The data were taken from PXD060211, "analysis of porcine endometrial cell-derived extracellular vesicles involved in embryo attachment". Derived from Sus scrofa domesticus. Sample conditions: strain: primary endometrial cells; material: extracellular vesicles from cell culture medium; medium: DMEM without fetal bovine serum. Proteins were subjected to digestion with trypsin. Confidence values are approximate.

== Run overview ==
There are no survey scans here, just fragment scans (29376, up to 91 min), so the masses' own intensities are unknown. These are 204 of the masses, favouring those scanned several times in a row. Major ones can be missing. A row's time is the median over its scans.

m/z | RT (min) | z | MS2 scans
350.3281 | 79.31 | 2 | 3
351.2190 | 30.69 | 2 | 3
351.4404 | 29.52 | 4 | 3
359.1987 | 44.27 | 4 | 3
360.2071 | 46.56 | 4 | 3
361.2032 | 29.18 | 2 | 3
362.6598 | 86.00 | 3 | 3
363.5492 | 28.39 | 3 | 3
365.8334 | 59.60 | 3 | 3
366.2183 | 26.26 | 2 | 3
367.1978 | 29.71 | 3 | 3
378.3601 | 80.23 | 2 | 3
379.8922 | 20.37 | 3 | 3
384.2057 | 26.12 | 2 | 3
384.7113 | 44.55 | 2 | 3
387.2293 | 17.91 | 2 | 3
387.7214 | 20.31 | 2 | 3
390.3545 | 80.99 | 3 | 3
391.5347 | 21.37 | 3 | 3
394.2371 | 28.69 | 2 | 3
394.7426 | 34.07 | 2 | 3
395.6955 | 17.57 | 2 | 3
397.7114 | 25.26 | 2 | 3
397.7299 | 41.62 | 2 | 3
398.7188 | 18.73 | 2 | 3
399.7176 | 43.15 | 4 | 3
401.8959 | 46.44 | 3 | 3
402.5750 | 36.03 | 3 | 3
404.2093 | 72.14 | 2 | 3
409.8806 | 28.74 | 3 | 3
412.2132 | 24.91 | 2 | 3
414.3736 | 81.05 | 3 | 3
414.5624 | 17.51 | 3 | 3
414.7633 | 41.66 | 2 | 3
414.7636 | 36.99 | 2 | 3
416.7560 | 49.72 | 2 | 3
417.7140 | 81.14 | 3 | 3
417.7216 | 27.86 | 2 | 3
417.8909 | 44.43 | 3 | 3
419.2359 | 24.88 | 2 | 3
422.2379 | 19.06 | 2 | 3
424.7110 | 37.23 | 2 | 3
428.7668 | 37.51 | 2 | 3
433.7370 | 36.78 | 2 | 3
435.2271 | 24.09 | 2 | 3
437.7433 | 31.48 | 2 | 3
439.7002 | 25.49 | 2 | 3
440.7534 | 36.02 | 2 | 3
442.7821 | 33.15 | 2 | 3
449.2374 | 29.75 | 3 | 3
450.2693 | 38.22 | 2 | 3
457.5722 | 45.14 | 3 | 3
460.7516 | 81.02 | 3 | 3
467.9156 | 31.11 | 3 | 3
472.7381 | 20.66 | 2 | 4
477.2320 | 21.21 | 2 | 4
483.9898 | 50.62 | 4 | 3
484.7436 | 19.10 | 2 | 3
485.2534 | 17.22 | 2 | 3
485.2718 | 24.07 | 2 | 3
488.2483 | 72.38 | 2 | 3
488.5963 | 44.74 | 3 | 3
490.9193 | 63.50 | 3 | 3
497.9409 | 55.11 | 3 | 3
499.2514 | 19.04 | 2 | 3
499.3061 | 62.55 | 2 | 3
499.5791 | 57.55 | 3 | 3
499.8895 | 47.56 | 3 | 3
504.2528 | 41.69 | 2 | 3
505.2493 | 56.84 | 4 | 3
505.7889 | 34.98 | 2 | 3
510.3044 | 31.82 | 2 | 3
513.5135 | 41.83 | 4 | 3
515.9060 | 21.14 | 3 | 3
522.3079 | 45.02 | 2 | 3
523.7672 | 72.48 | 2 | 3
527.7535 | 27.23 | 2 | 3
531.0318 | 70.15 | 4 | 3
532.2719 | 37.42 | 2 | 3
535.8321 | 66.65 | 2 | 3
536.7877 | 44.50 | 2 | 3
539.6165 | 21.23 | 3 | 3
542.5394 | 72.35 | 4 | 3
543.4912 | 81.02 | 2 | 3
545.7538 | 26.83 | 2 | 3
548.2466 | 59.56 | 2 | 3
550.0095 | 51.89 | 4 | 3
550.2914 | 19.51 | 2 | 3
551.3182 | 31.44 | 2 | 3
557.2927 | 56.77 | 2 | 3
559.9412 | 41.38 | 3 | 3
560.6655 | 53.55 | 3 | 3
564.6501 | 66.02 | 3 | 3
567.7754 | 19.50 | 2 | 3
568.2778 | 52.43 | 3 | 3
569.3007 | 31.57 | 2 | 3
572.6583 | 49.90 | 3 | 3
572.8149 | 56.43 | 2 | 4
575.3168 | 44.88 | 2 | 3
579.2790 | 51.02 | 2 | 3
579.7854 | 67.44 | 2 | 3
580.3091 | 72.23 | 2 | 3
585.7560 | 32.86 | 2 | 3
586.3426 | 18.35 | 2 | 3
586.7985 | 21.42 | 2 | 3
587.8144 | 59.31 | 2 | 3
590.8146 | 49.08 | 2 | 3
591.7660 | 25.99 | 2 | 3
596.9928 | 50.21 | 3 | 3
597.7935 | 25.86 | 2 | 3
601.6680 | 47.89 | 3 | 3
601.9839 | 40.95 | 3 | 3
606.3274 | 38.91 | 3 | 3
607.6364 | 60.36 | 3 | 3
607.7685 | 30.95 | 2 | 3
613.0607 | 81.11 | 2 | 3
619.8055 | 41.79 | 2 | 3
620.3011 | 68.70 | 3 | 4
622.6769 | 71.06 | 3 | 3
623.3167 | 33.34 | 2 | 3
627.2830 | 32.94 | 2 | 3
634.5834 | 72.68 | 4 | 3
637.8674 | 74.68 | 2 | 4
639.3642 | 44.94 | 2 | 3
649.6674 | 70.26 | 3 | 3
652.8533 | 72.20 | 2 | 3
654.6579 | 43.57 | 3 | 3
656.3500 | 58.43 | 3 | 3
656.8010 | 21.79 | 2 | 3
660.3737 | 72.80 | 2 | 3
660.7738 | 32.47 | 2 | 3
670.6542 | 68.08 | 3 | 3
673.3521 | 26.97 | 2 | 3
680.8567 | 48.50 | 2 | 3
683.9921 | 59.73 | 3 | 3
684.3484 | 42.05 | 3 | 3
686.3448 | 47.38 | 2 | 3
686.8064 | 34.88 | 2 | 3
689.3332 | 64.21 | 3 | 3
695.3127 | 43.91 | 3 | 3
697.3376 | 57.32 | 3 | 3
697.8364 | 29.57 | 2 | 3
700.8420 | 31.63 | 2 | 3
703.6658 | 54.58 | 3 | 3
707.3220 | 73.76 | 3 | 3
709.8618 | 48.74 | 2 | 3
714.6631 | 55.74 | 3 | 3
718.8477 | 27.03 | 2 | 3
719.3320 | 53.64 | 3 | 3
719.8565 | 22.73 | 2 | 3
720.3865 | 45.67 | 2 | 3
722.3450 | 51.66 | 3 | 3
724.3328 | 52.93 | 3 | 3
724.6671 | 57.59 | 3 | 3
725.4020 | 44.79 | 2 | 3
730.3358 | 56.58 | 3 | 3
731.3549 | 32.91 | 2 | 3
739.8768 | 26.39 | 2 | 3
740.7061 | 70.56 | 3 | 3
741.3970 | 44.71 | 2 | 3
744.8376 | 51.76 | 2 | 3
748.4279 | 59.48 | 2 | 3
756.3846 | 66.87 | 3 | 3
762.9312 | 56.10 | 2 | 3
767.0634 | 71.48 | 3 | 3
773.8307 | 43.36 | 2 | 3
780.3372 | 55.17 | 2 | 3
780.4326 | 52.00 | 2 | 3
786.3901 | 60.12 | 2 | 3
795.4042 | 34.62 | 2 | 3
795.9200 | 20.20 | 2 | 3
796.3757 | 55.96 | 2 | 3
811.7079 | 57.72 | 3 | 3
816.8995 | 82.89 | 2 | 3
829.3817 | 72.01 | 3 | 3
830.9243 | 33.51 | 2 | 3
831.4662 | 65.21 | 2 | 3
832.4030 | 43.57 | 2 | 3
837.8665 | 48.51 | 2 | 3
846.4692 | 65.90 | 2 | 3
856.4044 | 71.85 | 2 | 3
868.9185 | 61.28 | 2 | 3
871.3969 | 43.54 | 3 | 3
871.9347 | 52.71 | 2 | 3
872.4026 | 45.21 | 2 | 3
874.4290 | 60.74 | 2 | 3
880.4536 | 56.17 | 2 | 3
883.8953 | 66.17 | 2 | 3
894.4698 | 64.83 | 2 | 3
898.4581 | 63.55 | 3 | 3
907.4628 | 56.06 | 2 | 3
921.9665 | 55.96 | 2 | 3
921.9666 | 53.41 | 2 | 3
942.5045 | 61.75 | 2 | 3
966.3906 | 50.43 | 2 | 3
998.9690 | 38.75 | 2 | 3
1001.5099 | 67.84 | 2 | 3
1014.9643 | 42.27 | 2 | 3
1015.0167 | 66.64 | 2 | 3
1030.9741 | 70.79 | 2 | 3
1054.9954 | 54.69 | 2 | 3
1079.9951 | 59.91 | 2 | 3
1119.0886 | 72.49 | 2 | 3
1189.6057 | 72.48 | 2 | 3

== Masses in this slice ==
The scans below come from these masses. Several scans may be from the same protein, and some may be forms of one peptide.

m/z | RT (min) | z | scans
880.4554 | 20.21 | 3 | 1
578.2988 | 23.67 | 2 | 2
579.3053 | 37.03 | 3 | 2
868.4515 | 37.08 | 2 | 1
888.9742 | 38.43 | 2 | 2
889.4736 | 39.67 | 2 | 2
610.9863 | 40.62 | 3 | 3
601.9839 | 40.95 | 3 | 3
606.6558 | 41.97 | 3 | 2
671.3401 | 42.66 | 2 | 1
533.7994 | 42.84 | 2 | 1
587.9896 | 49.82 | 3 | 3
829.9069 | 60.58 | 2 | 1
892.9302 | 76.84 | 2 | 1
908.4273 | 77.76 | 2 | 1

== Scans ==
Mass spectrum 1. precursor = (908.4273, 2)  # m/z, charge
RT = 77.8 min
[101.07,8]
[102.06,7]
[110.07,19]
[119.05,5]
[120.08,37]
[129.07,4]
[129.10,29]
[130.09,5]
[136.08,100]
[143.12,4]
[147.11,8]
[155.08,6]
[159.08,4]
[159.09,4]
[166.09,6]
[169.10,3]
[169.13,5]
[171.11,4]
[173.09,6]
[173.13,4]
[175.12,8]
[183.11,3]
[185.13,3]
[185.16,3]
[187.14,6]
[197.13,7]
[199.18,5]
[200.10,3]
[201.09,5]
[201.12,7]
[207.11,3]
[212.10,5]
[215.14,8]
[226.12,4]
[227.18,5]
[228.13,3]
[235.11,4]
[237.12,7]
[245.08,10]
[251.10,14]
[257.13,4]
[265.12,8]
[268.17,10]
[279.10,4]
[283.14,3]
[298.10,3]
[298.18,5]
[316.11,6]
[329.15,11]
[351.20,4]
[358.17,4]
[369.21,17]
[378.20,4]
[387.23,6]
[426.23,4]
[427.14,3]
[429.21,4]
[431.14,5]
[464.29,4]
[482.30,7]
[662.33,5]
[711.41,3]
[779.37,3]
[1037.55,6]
Peak labels: 166.09 y1+ +F, 329.15 y2+ +Y, 173.09 b2+ +AT, 387.23 b4+ +LT, 155.08 b2-H2O+, 268.17 b3-H2O+, 369.21 b4-H2O+, 482.30 b5-H2O+, 711.41 b8-H2O+, 129.07 internal GA, 159.08 internal TG, 187.14 internal TL-CO, 197.13 internal TL-H2O, 200.10 internal AQ, 201.09 internal AE, 215.14 internal TL, 245.08 internal ED, 251.10 internal DY-CO, 257.13 internal GAQ, 279.10 internal DY, 298.10 internal AED-H2O, 316.11 internal AED, 358.17 internal TGAQ, 431.14 internal DEAD, 101.07 immonium Q, 102.06 immonium E, 120.08 immonium F, 136.08 immonium Y
Proposed peptides:
1) ATLTITGAQAEDEADYF: likely

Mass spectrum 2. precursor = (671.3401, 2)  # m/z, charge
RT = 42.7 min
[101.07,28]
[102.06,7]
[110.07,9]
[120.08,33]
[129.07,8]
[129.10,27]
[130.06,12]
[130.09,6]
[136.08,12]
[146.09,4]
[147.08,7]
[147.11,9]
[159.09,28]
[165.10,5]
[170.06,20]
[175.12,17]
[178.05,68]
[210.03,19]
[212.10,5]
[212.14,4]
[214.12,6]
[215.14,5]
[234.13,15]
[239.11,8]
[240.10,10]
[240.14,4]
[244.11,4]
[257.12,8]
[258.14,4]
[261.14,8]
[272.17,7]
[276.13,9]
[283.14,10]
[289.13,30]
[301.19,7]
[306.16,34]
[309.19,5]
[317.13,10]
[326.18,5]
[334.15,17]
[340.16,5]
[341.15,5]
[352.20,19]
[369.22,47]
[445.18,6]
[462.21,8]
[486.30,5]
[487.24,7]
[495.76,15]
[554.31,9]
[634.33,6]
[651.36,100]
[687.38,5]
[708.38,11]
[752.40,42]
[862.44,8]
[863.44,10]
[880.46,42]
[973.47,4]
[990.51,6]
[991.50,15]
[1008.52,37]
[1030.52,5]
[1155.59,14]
Peak labels: 175.12 y1+ +R, 272.17 y2+ +P, 369.22 y3+ +P, 554.31 y5+ +GQ, 651.36 y6+ +P, 326.18 y6++, 752.40 y7+ +T, 880.46 y8+ +Q, 1008.52 y9+ +Q, 1155.59 y10+ +F, 334.15 b2+ +WF, 462.21 b3+ +Q, 352.20 y3-NH3+, 634.33 y6-NH3+, 862.44 y8-H2O+, 863.44 y8-NH3+, 990.51 y9-H2O+, 991.50 y9-NH3+, 495.76 y9-H2O++, 445.18 b3-NH3+, 306.16 a2+, 257.12 internal QQ, 283.14 internal PGQ, 101.07 immonium Q, 120.08 immonium F, 159.09 immonium W
Proposed peptides:
1) WFQQTPGQPPR: near certain

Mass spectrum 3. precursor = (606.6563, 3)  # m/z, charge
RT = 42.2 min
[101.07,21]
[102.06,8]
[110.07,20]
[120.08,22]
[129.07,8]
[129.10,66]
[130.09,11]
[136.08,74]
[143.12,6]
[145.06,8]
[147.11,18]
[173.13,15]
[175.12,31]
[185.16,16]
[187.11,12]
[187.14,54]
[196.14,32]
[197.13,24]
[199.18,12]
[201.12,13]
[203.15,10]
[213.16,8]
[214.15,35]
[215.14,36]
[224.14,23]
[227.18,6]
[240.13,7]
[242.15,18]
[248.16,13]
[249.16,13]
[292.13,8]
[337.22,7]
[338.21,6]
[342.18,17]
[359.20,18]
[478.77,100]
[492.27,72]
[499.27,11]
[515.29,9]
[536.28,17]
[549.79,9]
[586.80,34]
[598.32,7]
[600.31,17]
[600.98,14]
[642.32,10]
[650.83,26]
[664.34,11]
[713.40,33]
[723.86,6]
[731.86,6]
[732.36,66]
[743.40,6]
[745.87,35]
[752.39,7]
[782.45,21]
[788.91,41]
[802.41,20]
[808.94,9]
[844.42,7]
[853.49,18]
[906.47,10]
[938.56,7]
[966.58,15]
Peak labels: 175.12 y1+ +R, 359.20 y3+ +PS, 515.29 y5+ +GV, 713.40 y7+ +PT, 478.77 y9++ +SR, 536.28 y10++ +N(deam), 586.80 y11++ +T, 650.83 y12++ +Q, 732.36 y13++ +Y, 788.91 y14++ +I, 242.15 b2+ +QL, 342.18 y3-NH3+, 598.32 y6-H2O+, 642.32 y12-NH3++, 723.86 y13-NH3++, 224.14 b2-H2O+, 337.22 b3-H2O+, 338.21 b3-NH3+, 844.42 b7-H2O+, 101.07 a1+, 214.15 a2+, 600.98 precursor-NH3+++, 197.13 internal VP, 199.18 internal LI-CO, 227.18 internal LI, 292.13 internal YQ, 136.08 immonium Y
Proposed peptides:
1) QLIYQTN(deam)SRPTGVPSR: near certain

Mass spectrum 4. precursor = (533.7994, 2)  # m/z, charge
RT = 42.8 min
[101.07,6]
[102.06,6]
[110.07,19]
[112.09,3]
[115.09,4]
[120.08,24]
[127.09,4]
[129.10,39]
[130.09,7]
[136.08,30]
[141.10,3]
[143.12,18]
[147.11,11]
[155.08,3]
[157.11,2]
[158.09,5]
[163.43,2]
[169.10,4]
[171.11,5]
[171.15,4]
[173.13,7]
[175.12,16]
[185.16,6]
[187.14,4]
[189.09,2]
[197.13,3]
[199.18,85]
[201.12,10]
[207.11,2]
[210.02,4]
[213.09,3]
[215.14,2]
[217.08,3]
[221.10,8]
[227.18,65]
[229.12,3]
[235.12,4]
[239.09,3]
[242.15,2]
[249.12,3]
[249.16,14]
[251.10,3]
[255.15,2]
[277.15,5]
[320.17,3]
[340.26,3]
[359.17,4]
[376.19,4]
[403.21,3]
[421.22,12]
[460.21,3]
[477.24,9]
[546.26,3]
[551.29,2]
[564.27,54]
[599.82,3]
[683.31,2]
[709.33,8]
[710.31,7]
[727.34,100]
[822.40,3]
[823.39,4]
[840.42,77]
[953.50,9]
Peak labels: 175.12 y1+ +R, 376.19 y3+ +NS, 477.24 y4+ +T, 564.27 y5+ +S, 727.34 y6+ +Y, 840.42 y7+ +I, 953.50 y8+ +L, 227.18 b2+ +LL, 340.26 b3+ +I, 157.11 y1-H2O+, 158.09 y1-NH3+, 359.17 y3-NH3+, 460.21 y4-NH3+, 546.26 y5-H2O+, 709.33 y6-H2O+, 710.31 y6-NH3+, 822.40 y7-H2O+, 823.39 y7-NH3+, 199.18 a2+, 189.09 internal ST, 249.16 internal IY-CO, 251.10 internal YS, 277.15 internal IY, 112.09 immonium R-NH3, 136.08 immonium Y
Proposed peptides:
1) LLIYSTNSR: near certain

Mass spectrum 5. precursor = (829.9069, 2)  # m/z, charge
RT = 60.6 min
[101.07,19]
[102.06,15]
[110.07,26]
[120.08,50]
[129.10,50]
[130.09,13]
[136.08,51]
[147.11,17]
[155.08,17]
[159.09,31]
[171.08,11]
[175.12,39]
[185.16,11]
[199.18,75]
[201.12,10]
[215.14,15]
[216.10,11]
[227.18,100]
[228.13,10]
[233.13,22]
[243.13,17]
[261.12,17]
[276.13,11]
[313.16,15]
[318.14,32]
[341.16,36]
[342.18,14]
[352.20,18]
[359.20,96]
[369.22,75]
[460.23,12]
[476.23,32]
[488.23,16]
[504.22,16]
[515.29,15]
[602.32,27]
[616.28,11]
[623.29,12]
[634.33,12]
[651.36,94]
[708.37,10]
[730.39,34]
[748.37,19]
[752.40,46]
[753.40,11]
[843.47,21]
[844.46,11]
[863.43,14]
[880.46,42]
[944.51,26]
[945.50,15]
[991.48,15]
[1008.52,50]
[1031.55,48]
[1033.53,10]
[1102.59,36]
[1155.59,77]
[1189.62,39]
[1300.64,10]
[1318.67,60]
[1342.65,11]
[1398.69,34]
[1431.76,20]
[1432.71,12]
Relative to scan 2, the neutral mass is about 317.13 Da heavier. The peaks in common include scan 2's y1+, y3+, y6+, y7+, y8+, y9+ and y10+.
Peak labels: 175.12 y1+ +R, 369.22 y3+ +PP, 651.36 y6+ +PGQ, 752.40 y7+ +T, 880.46 y8+ +Q, 1008.52 y9+ +Q, 1155.59 y10+ +F, 1398.69 y12+ +GW, 748.37 y13++ +P, 261.12 b2+ +YP, 318.14 b3+ +G, 504.22 b4+ +W, 352.20 y3-NH3+, 634.33 y6-NH3+, 863.43 y8-NH3+, 233.13 a2+, 476.23 a4+, 155.08 internal PG, 276.13 internal FQ, 341.16 internal PGW, 488.23 internal PGWF, 616.28 internal PGWFQ, 101.07 immonium Q, 120.08 immonium F, 136.08 immonium Y, 159.09 immonium W
Proposed peptides:
1) YPGWFQQTPGQPPR: near certain

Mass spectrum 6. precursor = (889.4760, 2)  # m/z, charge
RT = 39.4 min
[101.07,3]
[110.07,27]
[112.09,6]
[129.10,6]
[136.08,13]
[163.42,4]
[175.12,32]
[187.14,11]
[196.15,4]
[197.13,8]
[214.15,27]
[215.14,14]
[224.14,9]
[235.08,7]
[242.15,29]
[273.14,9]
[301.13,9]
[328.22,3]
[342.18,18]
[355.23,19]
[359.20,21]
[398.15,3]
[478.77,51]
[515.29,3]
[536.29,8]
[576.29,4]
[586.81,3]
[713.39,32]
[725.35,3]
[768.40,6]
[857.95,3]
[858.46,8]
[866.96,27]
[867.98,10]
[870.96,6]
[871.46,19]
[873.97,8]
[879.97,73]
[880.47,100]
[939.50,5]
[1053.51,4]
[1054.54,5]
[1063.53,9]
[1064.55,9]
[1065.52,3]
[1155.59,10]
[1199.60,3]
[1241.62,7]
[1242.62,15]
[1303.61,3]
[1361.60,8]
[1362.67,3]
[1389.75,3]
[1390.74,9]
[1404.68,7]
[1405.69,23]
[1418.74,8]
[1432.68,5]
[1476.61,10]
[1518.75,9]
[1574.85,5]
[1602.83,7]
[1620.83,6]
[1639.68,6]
Peak labels: 175.12 y1+ +R, 359.20 y3+ +PS, 515.29 y5+ +GV, 713.39 y7+ +PT, 478.77 y9++ +SR, 536.29 y10++ +N(deam), 586.81 y11++ +T, 768.40 y14++ +IYS, 242.15 b2+ +QL, 355.23 b3+ +I, 1064.55 b9+, 1418.74 b13+, 1602.83 b15+ +PS, 342.18 y3-NH3+, 939.50 y9-NH3+, 1054.54 y10-NH3+, 1155.59 y11-NH3+, 1241.62 y12-H2O+, 1242.62 y12-NH3+, 1404.68 y13-H2O+, 1405.69 y13-NH3+, 1518.75 y14-NH3+, 224.14 b2-H2O+, 101.07 a1+, 214.15 a2+, 1390.74 a13+, 879.97 precursor-H2O++, 880.47 precursor-NH3++, 197.13 internal VP, 112.09 immonium R-NH3, 136.08 immonium Y
Proposed peptides:
1) QLIYSTN(deam)SRPTGVPSR picked at isotope +1: very likely

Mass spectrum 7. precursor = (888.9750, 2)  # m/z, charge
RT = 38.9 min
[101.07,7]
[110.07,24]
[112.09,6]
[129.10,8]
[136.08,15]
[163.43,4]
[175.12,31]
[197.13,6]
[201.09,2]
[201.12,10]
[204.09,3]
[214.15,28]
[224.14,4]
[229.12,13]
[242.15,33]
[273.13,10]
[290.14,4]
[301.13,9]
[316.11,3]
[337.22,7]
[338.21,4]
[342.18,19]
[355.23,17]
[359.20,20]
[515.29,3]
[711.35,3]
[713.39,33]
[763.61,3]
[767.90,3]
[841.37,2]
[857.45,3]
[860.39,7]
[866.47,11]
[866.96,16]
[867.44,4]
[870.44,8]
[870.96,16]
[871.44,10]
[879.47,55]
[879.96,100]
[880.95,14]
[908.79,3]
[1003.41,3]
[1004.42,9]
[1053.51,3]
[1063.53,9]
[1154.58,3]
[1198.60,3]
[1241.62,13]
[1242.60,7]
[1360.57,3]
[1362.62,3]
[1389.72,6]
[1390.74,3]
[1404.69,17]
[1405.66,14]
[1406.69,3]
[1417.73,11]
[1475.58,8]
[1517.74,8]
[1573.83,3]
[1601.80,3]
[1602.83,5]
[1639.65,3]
Peak labels: 175.12 y1+ +R, 359.20 y3+ +PS, 515.29 y5+ +GV, 713.39 y7+ +PT, 711.35 y13++, 767.90 y14++ +I, 242.15 b2+ +QL, 355.23 b3+ +I, 1063.53 b9+, 1417.73 b13+, 1601.80 b15+ +PS, 342.18 y3-NH3+, 1154.58 y11-NH3+, 1241.62 y12-NH3+, 1404.69 y13-NH3+, 1517.74 y14-NH3+, 224.14 b2-H2O+, 337.22 b3-H2O+, 338.21 b3-NH3+, 101.07 a1+, 214.15 a2+, 1573.83 a15+, 879.47 precursor-H2O++, 879.96 precursor-NH3++, 197.13 internal VP, 112.09 immonium R-NH3, 136.08 immonium Y
Proposed peptides:
1) QLIYSTNSRPTGVPSR picked at isotope +1: very likely

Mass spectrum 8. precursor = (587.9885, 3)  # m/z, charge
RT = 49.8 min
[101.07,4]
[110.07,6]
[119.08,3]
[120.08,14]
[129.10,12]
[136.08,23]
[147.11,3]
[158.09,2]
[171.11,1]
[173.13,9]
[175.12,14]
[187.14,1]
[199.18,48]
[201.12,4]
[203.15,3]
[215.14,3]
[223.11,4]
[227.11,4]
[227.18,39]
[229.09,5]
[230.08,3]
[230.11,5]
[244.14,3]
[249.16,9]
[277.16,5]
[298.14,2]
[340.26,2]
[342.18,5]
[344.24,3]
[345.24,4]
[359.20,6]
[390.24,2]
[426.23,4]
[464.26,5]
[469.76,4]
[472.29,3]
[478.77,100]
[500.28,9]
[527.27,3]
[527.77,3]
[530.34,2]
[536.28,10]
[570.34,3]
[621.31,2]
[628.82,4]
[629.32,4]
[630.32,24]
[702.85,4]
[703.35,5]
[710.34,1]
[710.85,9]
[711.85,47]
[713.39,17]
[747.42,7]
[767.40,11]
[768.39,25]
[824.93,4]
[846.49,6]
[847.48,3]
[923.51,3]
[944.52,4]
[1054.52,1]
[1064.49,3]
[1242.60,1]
Relative to scan 4, the neutral mass is about 695.36 Da heavier. Recurring here: that scan's b2+, b3+ and y1+.
Peak labels: 175.12 y1+ +R, 359.20 y3+ +PS, 713.39 y7+, 478.77 y9++ +SR, 536.28 y10++ +N(deam), 630.32 y12++ +ST, 711.85 y13++ +Y, 768.39 y14++ +I, 824.93 y15++ +L, 227.18 b2+ +LL, 340.26 b3+ +I, 158.09 y1-NH3+, 244.14 y2-H2O+, 342.18 y3-NH3+, 469.76 y9-H2O++, 1054.52 y10-NH3+, 527.27 y10-H2O++, 527.77 y10-NH3++, 1242.60 y12-NH3+, 702.85 y13-H2O++, 199.18 a2+, 249.16 internal IY-CO, 277.16 internal IY, 390.24 internal LIY, 136.08 immonium Y, 703.35 y13-H2O++ isotope
Proposed peptides:
1) LLIYSTN(deam)SRPTGVPSR: near certain

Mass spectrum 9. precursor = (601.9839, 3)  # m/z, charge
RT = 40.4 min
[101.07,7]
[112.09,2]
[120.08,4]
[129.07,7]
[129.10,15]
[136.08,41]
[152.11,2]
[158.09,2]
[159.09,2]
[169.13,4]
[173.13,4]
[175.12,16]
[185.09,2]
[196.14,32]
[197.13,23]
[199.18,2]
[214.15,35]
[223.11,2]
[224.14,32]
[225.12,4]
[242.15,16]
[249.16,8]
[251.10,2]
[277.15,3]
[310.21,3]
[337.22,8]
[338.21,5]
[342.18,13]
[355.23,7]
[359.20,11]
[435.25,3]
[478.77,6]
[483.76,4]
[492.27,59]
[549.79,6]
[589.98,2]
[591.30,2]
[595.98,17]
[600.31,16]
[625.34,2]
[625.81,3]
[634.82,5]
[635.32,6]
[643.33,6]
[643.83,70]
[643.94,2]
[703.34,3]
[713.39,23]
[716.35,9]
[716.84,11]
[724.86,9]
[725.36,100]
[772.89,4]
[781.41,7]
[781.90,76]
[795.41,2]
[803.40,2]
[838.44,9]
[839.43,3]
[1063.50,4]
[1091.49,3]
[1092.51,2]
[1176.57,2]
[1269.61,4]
Peak labels: 175.12 y1+ +R, 359.20 y3+ +PS, 713.39 y7+, 435.25 y8++ +R, 492.27 y9++ +N, 549.79 y10++ +N(deam), 600.31 y11++ +T, 643.83 y12++ +S, 725.36 y13++ +Y, 781.90 y14++ +I, 838.44 y15++ +L, 242.15 b2+ +QL, 355.23 b3+ +I, 158.09 y1-NH3+, 342.18 y3-NH3+, 483.76 y9-NH3++, 591.30 y11-H2O++, 1269.61 y12-NH3+, 634.82 y12-H2O++, 716.35 y13-H2O++, 716.84 y13-NH3++, 772.89 y14-H2O++, 224.14 b2-H2O+, 225.12 b2-NH3+, 337.22 b3-H2O+, 338.21 b3-NH3+, 101.07 a1+, 214.15 a2+, 595.98 precursor-H2O+++, 169.13 internal VP-CO, 185.09 internal PS, 197.13 internal VP, 223.11 internal YS-CO, 249.16 internal IY-CO, 251.10 internal YS, 277.15 internal IY, 112.09 immonium R-NH3, 136.08 immonium Y, 635.32 y12-H2O++ isotope
Proposed peptides:
1) QLIYSTN(deam)NRPTGVPSR: very likely

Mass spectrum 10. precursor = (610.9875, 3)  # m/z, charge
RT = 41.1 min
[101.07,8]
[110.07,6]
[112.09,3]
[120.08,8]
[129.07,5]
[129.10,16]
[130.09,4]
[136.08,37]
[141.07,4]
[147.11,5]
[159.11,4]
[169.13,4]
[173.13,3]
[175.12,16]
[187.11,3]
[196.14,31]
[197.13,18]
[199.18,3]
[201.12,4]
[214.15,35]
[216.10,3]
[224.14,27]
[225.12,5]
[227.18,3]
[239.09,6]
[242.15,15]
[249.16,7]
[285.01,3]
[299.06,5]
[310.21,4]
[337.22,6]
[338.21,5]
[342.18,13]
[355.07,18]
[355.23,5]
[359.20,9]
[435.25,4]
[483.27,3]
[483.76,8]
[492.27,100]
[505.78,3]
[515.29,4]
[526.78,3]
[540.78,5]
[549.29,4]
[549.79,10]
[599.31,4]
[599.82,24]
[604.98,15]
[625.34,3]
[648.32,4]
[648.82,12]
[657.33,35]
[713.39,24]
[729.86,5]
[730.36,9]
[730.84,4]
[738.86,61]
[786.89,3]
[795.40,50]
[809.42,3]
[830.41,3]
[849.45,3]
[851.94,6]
Against scan 9, this peptide measures about 27.01 Da heavier. The peaks in common include scan 9's b2+, b3+, y1+, y3+, y7+, y8++ and y9++. Moved by the same mass, divided by the ion's charge: that scan's y12++ to 657.33, y13++ to 738.86, y14++ to 795.40, y15++ to 851.94.
Peak labels: 175.12 y1+ +R, 359.20 y3+ +PS, 515.29 y5+ +GV, 713.39 y7+ +PT, 435.25 y8++ +R, 492.27 y9++ +N, 549.29 y10++ +N, 599.82 y11++ +T, 657.33 y12++ +S(fo), 738.86 y13++ +Y, 795.40 y14++ +I, 851.94 y15++ +L, 242.15 b2+ +QL, 355.23 b3+ +I, 342.18 y3-NH3+, 599.31 y6-NH3+, 483.27 y9-H2O++, 483.76 y9-NH3++, 540.78 y10-NH3++, 648.32 y12-H2O++, 648.82 y12-NH3++, 729.86 y13-H2O++, 786.89 y14-NH3++, 224.14 b2-H2O+, 225.12 b2-NH3+, 337.22 b3-H2O+, 338.21 b3-NH3+, 830.41 b7-H2O+, 101.07 a1+, 214.15 a2+, 604.98 precursor-H2O+++, 169.13 internal VP-CO, 197.13 internal VP, 199.18 internal LI-CO, 216.10 internal TN, 227.18 internal LI, 112.09 immonium R-NH3, 136.08 immonium Y, 730.36 y13-H2O++ isotope
Proposed peptides:
1) QLIYS(fo)TNNRPTGVPSR: very likely

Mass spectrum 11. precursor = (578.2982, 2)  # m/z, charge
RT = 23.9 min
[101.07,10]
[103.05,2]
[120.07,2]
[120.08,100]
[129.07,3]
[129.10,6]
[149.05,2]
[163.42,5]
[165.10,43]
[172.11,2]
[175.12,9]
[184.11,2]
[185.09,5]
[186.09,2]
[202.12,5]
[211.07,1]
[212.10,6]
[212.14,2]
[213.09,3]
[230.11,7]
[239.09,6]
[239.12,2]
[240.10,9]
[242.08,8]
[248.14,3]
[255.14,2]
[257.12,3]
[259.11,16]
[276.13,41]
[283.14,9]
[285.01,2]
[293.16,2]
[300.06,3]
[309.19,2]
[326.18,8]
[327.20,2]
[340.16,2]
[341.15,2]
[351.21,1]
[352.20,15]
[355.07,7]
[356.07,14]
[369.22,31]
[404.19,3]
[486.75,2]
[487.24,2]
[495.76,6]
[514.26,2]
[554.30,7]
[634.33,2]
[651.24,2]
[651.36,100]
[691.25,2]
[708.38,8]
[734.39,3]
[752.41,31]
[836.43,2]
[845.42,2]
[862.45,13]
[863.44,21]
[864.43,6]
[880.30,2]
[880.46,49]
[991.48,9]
Compared with scan 2, the neutral mass is about 186.08 Da lighter. Recurring here: scan 2's y1+, y3+, y5+, y6+, y6++, y7+ and y8+. Moved by the same mass: scan 2's b3+ to 276.13 (b2+ here).
Peak labels: 175.12 y1+ +R, 369.22 y3+ +PP, 554.30 y5+ +GQ, 651.36 y6+ +P, 326.18 y6++, 752.41 y7+ +T, 880.46 y8+ +Q, 276.13 b2+ +FQ, 404.19 b3+ +Q, 255.14 y2-NH3+, 351.21 y3-H2O+, 352.20 y3-NH3+, 634.33 y6-NH3+, 734.39 y7-H2O+, 862.45 y8-H2O+, 863.44 y8-NH3+, 495.76 y9-H2O++, 259.11 b2-NH3+, 248.14 a2+, 202.12 internal QT-CO, 212.10 internal QT-H2O, 230.11 internal QT, 257.12 internal QQ, 283.14 internal PGQ, 101.07 immonium Q, 120.08 immonium F
Proposed peptides:
1) FQQTPGQPPR: near certain

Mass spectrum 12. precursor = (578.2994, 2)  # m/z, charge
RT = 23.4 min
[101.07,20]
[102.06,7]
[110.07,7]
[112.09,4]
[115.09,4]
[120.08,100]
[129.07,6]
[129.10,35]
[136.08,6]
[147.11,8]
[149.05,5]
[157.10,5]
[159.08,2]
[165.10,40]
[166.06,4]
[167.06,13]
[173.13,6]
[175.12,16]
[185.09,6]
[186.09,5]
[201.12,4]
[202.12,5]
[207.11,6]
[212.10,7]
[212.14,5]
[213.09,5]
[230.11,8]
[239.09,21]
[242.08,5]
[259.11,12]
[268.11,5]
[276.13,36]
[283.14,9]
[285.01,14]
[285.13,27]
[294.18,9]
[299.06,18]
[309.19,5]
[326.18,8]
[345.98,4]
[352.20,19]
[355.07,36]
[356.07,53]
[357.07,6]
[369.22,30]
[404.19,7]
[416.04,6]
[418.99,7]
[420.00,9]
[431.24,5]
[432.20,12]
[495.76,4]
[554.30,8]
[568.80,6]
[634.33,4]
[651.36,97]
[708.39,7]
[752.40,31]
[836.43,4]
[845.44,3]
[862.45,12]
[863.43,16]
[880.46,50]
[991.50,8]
Same precursor as scan 11. Shared peaks include that scan's b3+, y1+, y3+, y5+, y6+, y6++, y7+ and y8+.
Peak labels: 175.12 y1+ +R, 369.22 y3+ +PP, 554.30 y5+ +GQ, 651.36 y6+ +P, 326.18 y6++, 752.40 y7+ +T, 880.46 y8+ +Q, 276.13 b2+ +FQ, 404.19 b3+ +Q, 352.20 y3-NH3+, 634.33 y6-NH3+, 862.45 y8-H2O+, 863.43 y8-NH3+, 991.50 y9-NH3+, 495.76 y9-H2O++, 259.11 b2-NH3+, 202.12 internal QT-CO, 212.10 internal QT-H2O, 230.11 internal QT, 283.14 internal PGQ, 101.07 immonium Q, 112.09 immonium R-NH3, 120.08 immonium F
Proposed peptides:
1) FQQTPGQPPR: near certain

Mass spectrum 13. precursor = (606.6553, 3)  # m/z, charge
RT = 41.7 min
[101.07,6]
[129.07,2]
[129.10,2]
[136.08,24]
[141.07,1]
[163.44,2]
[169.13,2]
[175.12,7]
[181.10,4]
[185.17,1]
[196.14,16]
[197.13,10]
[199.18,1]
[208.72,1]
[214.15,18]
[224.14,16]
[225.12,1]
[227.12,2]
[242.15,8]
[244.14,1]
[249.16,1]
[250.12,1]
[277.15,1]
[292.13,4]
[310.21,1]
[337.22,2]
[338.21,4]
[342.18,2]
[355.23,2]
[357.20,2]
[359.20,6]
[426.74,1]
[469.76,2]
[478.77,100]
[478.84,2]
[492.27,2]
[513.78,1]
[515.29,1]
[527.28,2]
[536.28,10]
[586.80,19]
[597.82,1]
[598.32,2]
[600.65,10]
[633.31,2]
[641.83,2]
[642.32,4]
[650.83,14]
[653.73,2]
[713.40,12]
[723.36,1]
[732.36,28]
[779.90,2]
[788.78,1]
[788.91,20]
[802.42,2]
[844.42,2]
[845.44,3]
Same precursor as scan 3. Shared peaks include that scan's y5+, y7+, y9++, y10++, y11++, y12++, y13++ and y14++.
Peak labels: 175.12 y1+ +R, 359.20 y3+ +PS, 515.29 y5+ +GV, 713.40 y7+ +PT, 357.20 y7++, 478.77 y9++ +SR, 536.28 y10++ +N(deam), 586.80 y11++ +T, 650.83 y12++ +Q, 732.36 y13++ +Y, 788.91 y14++ +I, 845.44 y15++ +L, 242.15 b2+ +QL, 355.23 b3+ +I, 244.14 y2-H2O+, 342.18 y3-NH3+, 598.32 y6-H2O+, 426.74 y8-NH3++, 469.76 y9-H2O++, 527.28 y10-H2O++, 641.83 y12-H2O++, 642.32 y12-NH3++, 723.36 y13-H2O++, 779.90 y14-H2O++, 224.14 b2-H2O+, 225.12 b2-NH3+, 337.22 b3-H2O+, 338.21 b3-NH3+, 844.42 b7-H2O+, 101.07 a1+, 214.15 a2+, 600.65 precursor-H2O+++, 169.13 internal VP-CO, 197.13 internal VP, 249.16 internal IY-CO, 277.15 internal IY, 292.13 internal YQ, 136.08 immonium Y
Proposed peptides:
1) QLIYQTN(deam)SRPTGVPSR: near certain

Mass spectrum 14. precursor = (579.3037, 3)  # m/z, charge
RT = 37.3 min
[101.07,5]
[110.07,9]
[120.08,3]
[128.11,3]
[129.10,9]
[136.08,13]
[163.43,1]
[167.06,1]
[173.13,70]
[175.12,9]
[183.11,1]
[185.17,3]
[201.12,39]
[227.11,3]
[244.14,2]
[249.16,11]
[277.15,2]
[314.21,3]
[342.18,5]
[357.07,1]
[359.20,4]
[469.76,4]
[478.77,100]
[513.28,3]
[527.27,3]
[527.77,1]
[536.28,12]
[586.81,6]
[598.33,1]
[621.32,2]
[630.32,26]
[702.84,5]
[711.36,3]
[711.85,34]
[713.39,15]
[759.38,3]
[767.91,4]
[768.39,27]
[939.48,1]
Peak labels: 175.12 y1+ +R, 359.20 y3+ +PS, 713.39 y7+, 478.77 y9++ +SR, 536.28 y10++ +N(deam), 586.81 y11++ +T, 630.32 y12++ +S, 711.85 y13++ +Y, 768.39 y14++ +I, 201.12 b2+ +TV, 314.21 b3+ +I, 244.14 y2-H2O+, 342.18 y3-NH3+, 598.33 y6-H2O+, 469.76 y9-H2O++, 527.27 y10-H2O++, 527.77 y10-NH3++, 702.84 y13-H2O++, 759.38 y14-H2O++, 183.11 b2-H2O+, 173.13 a2+, 249.16 internal IY-CO, 277.15 internal IY, 136.08 immonium Y
Proposed peptides:
1) TVIYSTN(deam)SRPTGVPSR: near certain

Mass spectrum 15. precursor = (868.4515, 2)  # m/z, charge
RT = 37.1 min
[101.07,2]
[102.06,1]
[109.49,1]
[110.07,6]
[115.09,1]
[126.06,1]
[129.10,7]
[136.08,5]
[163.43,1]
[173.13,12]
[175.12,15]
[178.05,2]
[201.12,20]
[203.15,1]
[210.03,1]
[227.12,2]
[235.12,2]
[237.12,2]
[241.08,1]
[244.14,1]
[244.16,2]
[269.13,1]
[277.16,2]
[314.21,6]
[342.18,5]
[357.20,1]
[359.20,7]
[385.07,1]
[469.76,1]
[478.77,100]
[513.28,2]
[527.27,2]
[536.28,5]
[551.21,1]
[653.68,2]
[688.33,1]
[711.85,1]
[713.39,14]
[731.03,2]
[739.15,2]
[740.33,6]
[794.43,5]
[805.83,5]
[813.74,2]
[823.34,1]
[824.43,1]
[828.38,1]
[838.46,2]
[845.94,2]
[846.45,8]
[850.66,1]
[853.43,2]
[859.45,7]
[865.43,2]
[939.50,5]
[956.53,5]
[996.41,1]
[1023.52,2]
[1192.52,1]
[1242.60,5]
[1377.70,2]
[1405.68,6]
The same neutral mass as scan 14, at another charge and at about the same time. Recurring here: scan 14's b2+, b3+, y1+, y3+, y7+, y9++, y10++ and y13++.
Peak labels: 175.12 y1+ +R, 359.20 y3+ +PS, 713.39 y7+, 956.53 y9+ +SR, 478.77 y9++, 536.28 y10++ +N(deam), 711.85 y13++ +YST, 201.12 b2+ +TV, 314.21 b3+ +I, 1023.52 b9+, 1377.70 b13+, 244.14 y2-H2O+, 342.18 y3-NH3+, 939.50 y9-NH3+, 469.76 y9-H2O++, 527.27 y10-H2O++, 1242.60 y12-NH3+, 1405.68 y13-NH3+, 173.13 a2+, 859.45 precursor-H2O++, 277.16 internal IY, 136.08 immonium Y
Proposed peptides:
1) TVIYSTN(deam)SRPTGVPSR: very likely

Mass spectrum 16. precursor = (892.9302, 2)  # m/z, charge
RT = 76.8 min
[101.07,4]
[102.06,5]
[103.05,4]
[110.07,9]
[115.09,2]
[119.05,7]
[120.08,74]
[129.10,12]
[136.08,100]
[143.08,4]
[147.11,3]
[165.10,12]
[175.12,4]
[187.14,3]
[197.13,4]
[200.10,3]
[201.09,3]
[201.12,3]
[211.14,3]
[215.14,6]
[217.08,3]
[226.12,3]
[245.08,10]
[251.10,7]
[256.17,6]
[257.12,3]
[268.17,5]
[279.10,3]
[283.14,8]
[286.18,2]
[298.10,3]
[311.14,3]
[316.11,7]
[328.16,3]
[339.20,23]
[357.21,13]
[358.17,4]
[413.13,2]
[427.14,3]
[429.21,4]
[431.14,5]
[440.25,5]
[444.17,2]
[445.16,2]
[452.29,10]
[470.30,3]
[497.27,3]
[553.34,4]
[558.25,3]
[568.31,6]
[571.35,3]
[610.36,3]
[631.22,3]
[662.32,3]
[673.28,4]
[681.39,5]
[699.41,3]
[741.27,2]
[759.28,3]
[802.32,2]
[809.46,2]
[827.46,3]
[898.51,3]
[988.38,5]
Peak labels: 444.17 y3+ +DYF, 759.28 y6+ +DEA, 143.08 b2+ +AA, 256.17 b3+ +L, 357.21 b4+ +T, 470.30 b5+ +I, 571.35 b6+ +T, 699.41 b8+ +GA, 827.46 b9+ +Q, 898.51 b10+ +A, 311.14 y2-H2O+, 741.27 y6-H2O+, 339.20 b4-H2O+, 452.29 b5-H2O+, 553.34 b6-H2O+, 610.36 b7-H2O+, 681.39 b8-H2O+, 809.46 b9-H2O+, 115.09 a2+, 187.14 internal LT-CO, 197.13 internal LT-H2O, 200.10 internal AQ, 201.09 internal EA, 215.14 internal LT, 217.08 internal DE-CO, 245.08 internal DE, 251.10 internal DY-CO, 257.12 internal GAQ, 268.17 internal ALT-H2O, 279.10 internal DY, 286.18 internal ALT, 298.10 internal DEA-H2O, 316.11 internal DEA, 328.16 internal GAQA, 358.17 internal TGAQ, 431.14 internal DEAD, 101.07 immonium Q, 102.06 immonium E, 120.08 immonium F, 136.08 immonium Y
Proposed peptides:
1) AALTITGAQAKDEADYF: very likely

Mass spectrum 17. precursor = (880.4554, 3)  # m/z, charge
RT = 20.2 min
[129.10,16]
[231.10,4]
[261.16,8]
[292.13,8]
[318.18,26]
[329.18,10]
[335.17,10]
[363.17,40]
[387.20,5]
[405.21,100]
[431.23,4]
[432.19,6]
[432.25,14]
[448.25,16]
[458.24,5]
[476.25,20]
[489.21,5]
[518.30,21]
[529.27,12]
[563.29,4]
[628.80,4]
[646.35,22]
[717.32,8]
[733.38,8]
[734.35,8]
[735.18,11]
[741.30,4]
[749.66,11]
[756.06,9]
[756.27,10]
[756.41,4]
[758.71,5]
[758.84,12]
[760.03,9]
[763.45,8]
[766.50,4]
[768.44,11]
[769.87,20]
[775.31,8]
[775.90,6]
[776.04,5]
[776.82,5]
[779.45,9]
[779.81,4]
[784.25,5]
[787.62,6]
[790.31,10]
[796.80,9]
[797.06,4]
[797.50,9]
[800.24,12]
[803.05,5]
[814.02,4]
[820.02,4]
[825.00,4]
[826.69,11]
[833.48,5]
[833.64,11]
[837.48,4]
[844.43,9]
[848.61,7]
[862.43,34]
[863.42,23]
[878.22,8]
Peak labels: 261.16 y2+ +NK, 318.18 y3+ +G, 405.21 y4+ +S, 646.35 y7+ +GAI, 733.38 y8+ +S, 518.30 b4+, 129.10 y1-H2O+, 387.20 y4-H2O+, 862.43 y9-H2O+, 863.42 y9-NH3+, 292.13 internal FSG, 329.18 internal SGAI, 363.17 internal FSGA
Proposed peptides:
1) QLIYSTN(deam)SRPTGVPSRFSGAISGNK picked at isotope +1: long shot
2) Q(deam)LIYSTNSRPTGVPSRFSGAISGNK picked at isotope +1: long shot
3) QLIYSTNSRPTGVPSRFSGAISGNK picked at isotope +2: long shot

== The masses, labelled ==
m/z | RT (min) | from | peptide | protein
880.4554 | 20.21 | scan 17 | QLIYSTN(deam)SRPTGVPSRFSGAISGNK picked at isotope +1 (only a guess) | Ig-like domain-containing protein (A0A8D0YX64), if the peptide is right
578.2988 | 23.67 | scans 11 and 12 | FQQTPGQPPR | Ig-like domain-containing protein (A0A8D0YX64)
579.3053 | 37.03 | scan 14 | TVIYSTN(deam)SRPTGVPSR | a variant or close relative of Ig-like domain-containing protein (A0A8D0YX64)
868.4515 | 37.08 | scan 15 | TVIYSTN(deam)SRPTGVPSR | a variant or close relative of Ig-like domain-containing protein (A0A8D0YX64)
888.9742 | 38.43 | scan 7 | QLIYSTNSRPTGVPSR picked at isotope +1 | Ig-like domain-containing protein (A0A8D0YX64)
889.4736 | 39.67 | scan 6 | QLIYSTN(deam)SRPTGVPSR picked at isotope +1 | Ig-like domain-containing protein (A0A8D0YX64)
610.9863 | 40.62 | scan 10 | QLIYS(fo)TNNRPTGVPSR | a variant or close relative of Ig-like domain-containing protein (A0A8D0YX64)
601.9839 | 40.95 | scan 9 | QLIYSTN(deam)NRPTGVPSR | a variant or close relative of Ig-like domain-containing protein (A0A8D0YX64)
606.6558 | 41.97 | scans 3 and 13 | QLIYQTN(deam)SRPTGVPSR | a variant or close relative of Ig-like domain-containing protein (A0A8D0YX64)
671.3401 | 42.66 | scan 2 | WFQQTPGQPPR | Ig-like domain-containing protein (A0A8D0YX64)
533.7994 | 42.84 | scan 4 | LLIYSTNSR | a variant or close relative of Ig-like domain-containing protein (A0A8D0YX64)
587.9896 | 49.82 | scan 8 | LLIYSTN(deam)SRPTGVPSR | a variant or close relative of Ig-like domain-containing protein (A0A8D0YX64)
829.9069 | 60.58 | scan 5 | YPGWFQQTPGQPPR | a variant or close relative of Ig-like domain-containing protein (A0A8D0YX64)
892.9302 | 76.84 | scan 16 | AALTITGAQAKDEADYF | a variant or close relative of Ig-like domain-containing protein (A0A8D0YX64)
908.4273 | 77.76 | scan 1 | ATLTITGAQAEDEADYF (uncertain) | a variant or close relative of Ig-like domain-containing protein (A0A8D0YX64), if the peptide is right

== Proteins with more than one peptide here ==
- Scans 2, 3, 4, 5, 6, 7, 8, 9, 10, 11, 12, 13, 14, 15 and 16: 10 peptides of Ig-like domain-containing protein (A0A8D0YX64) or of its close relatives. Scans 1 and 17 may belong here too.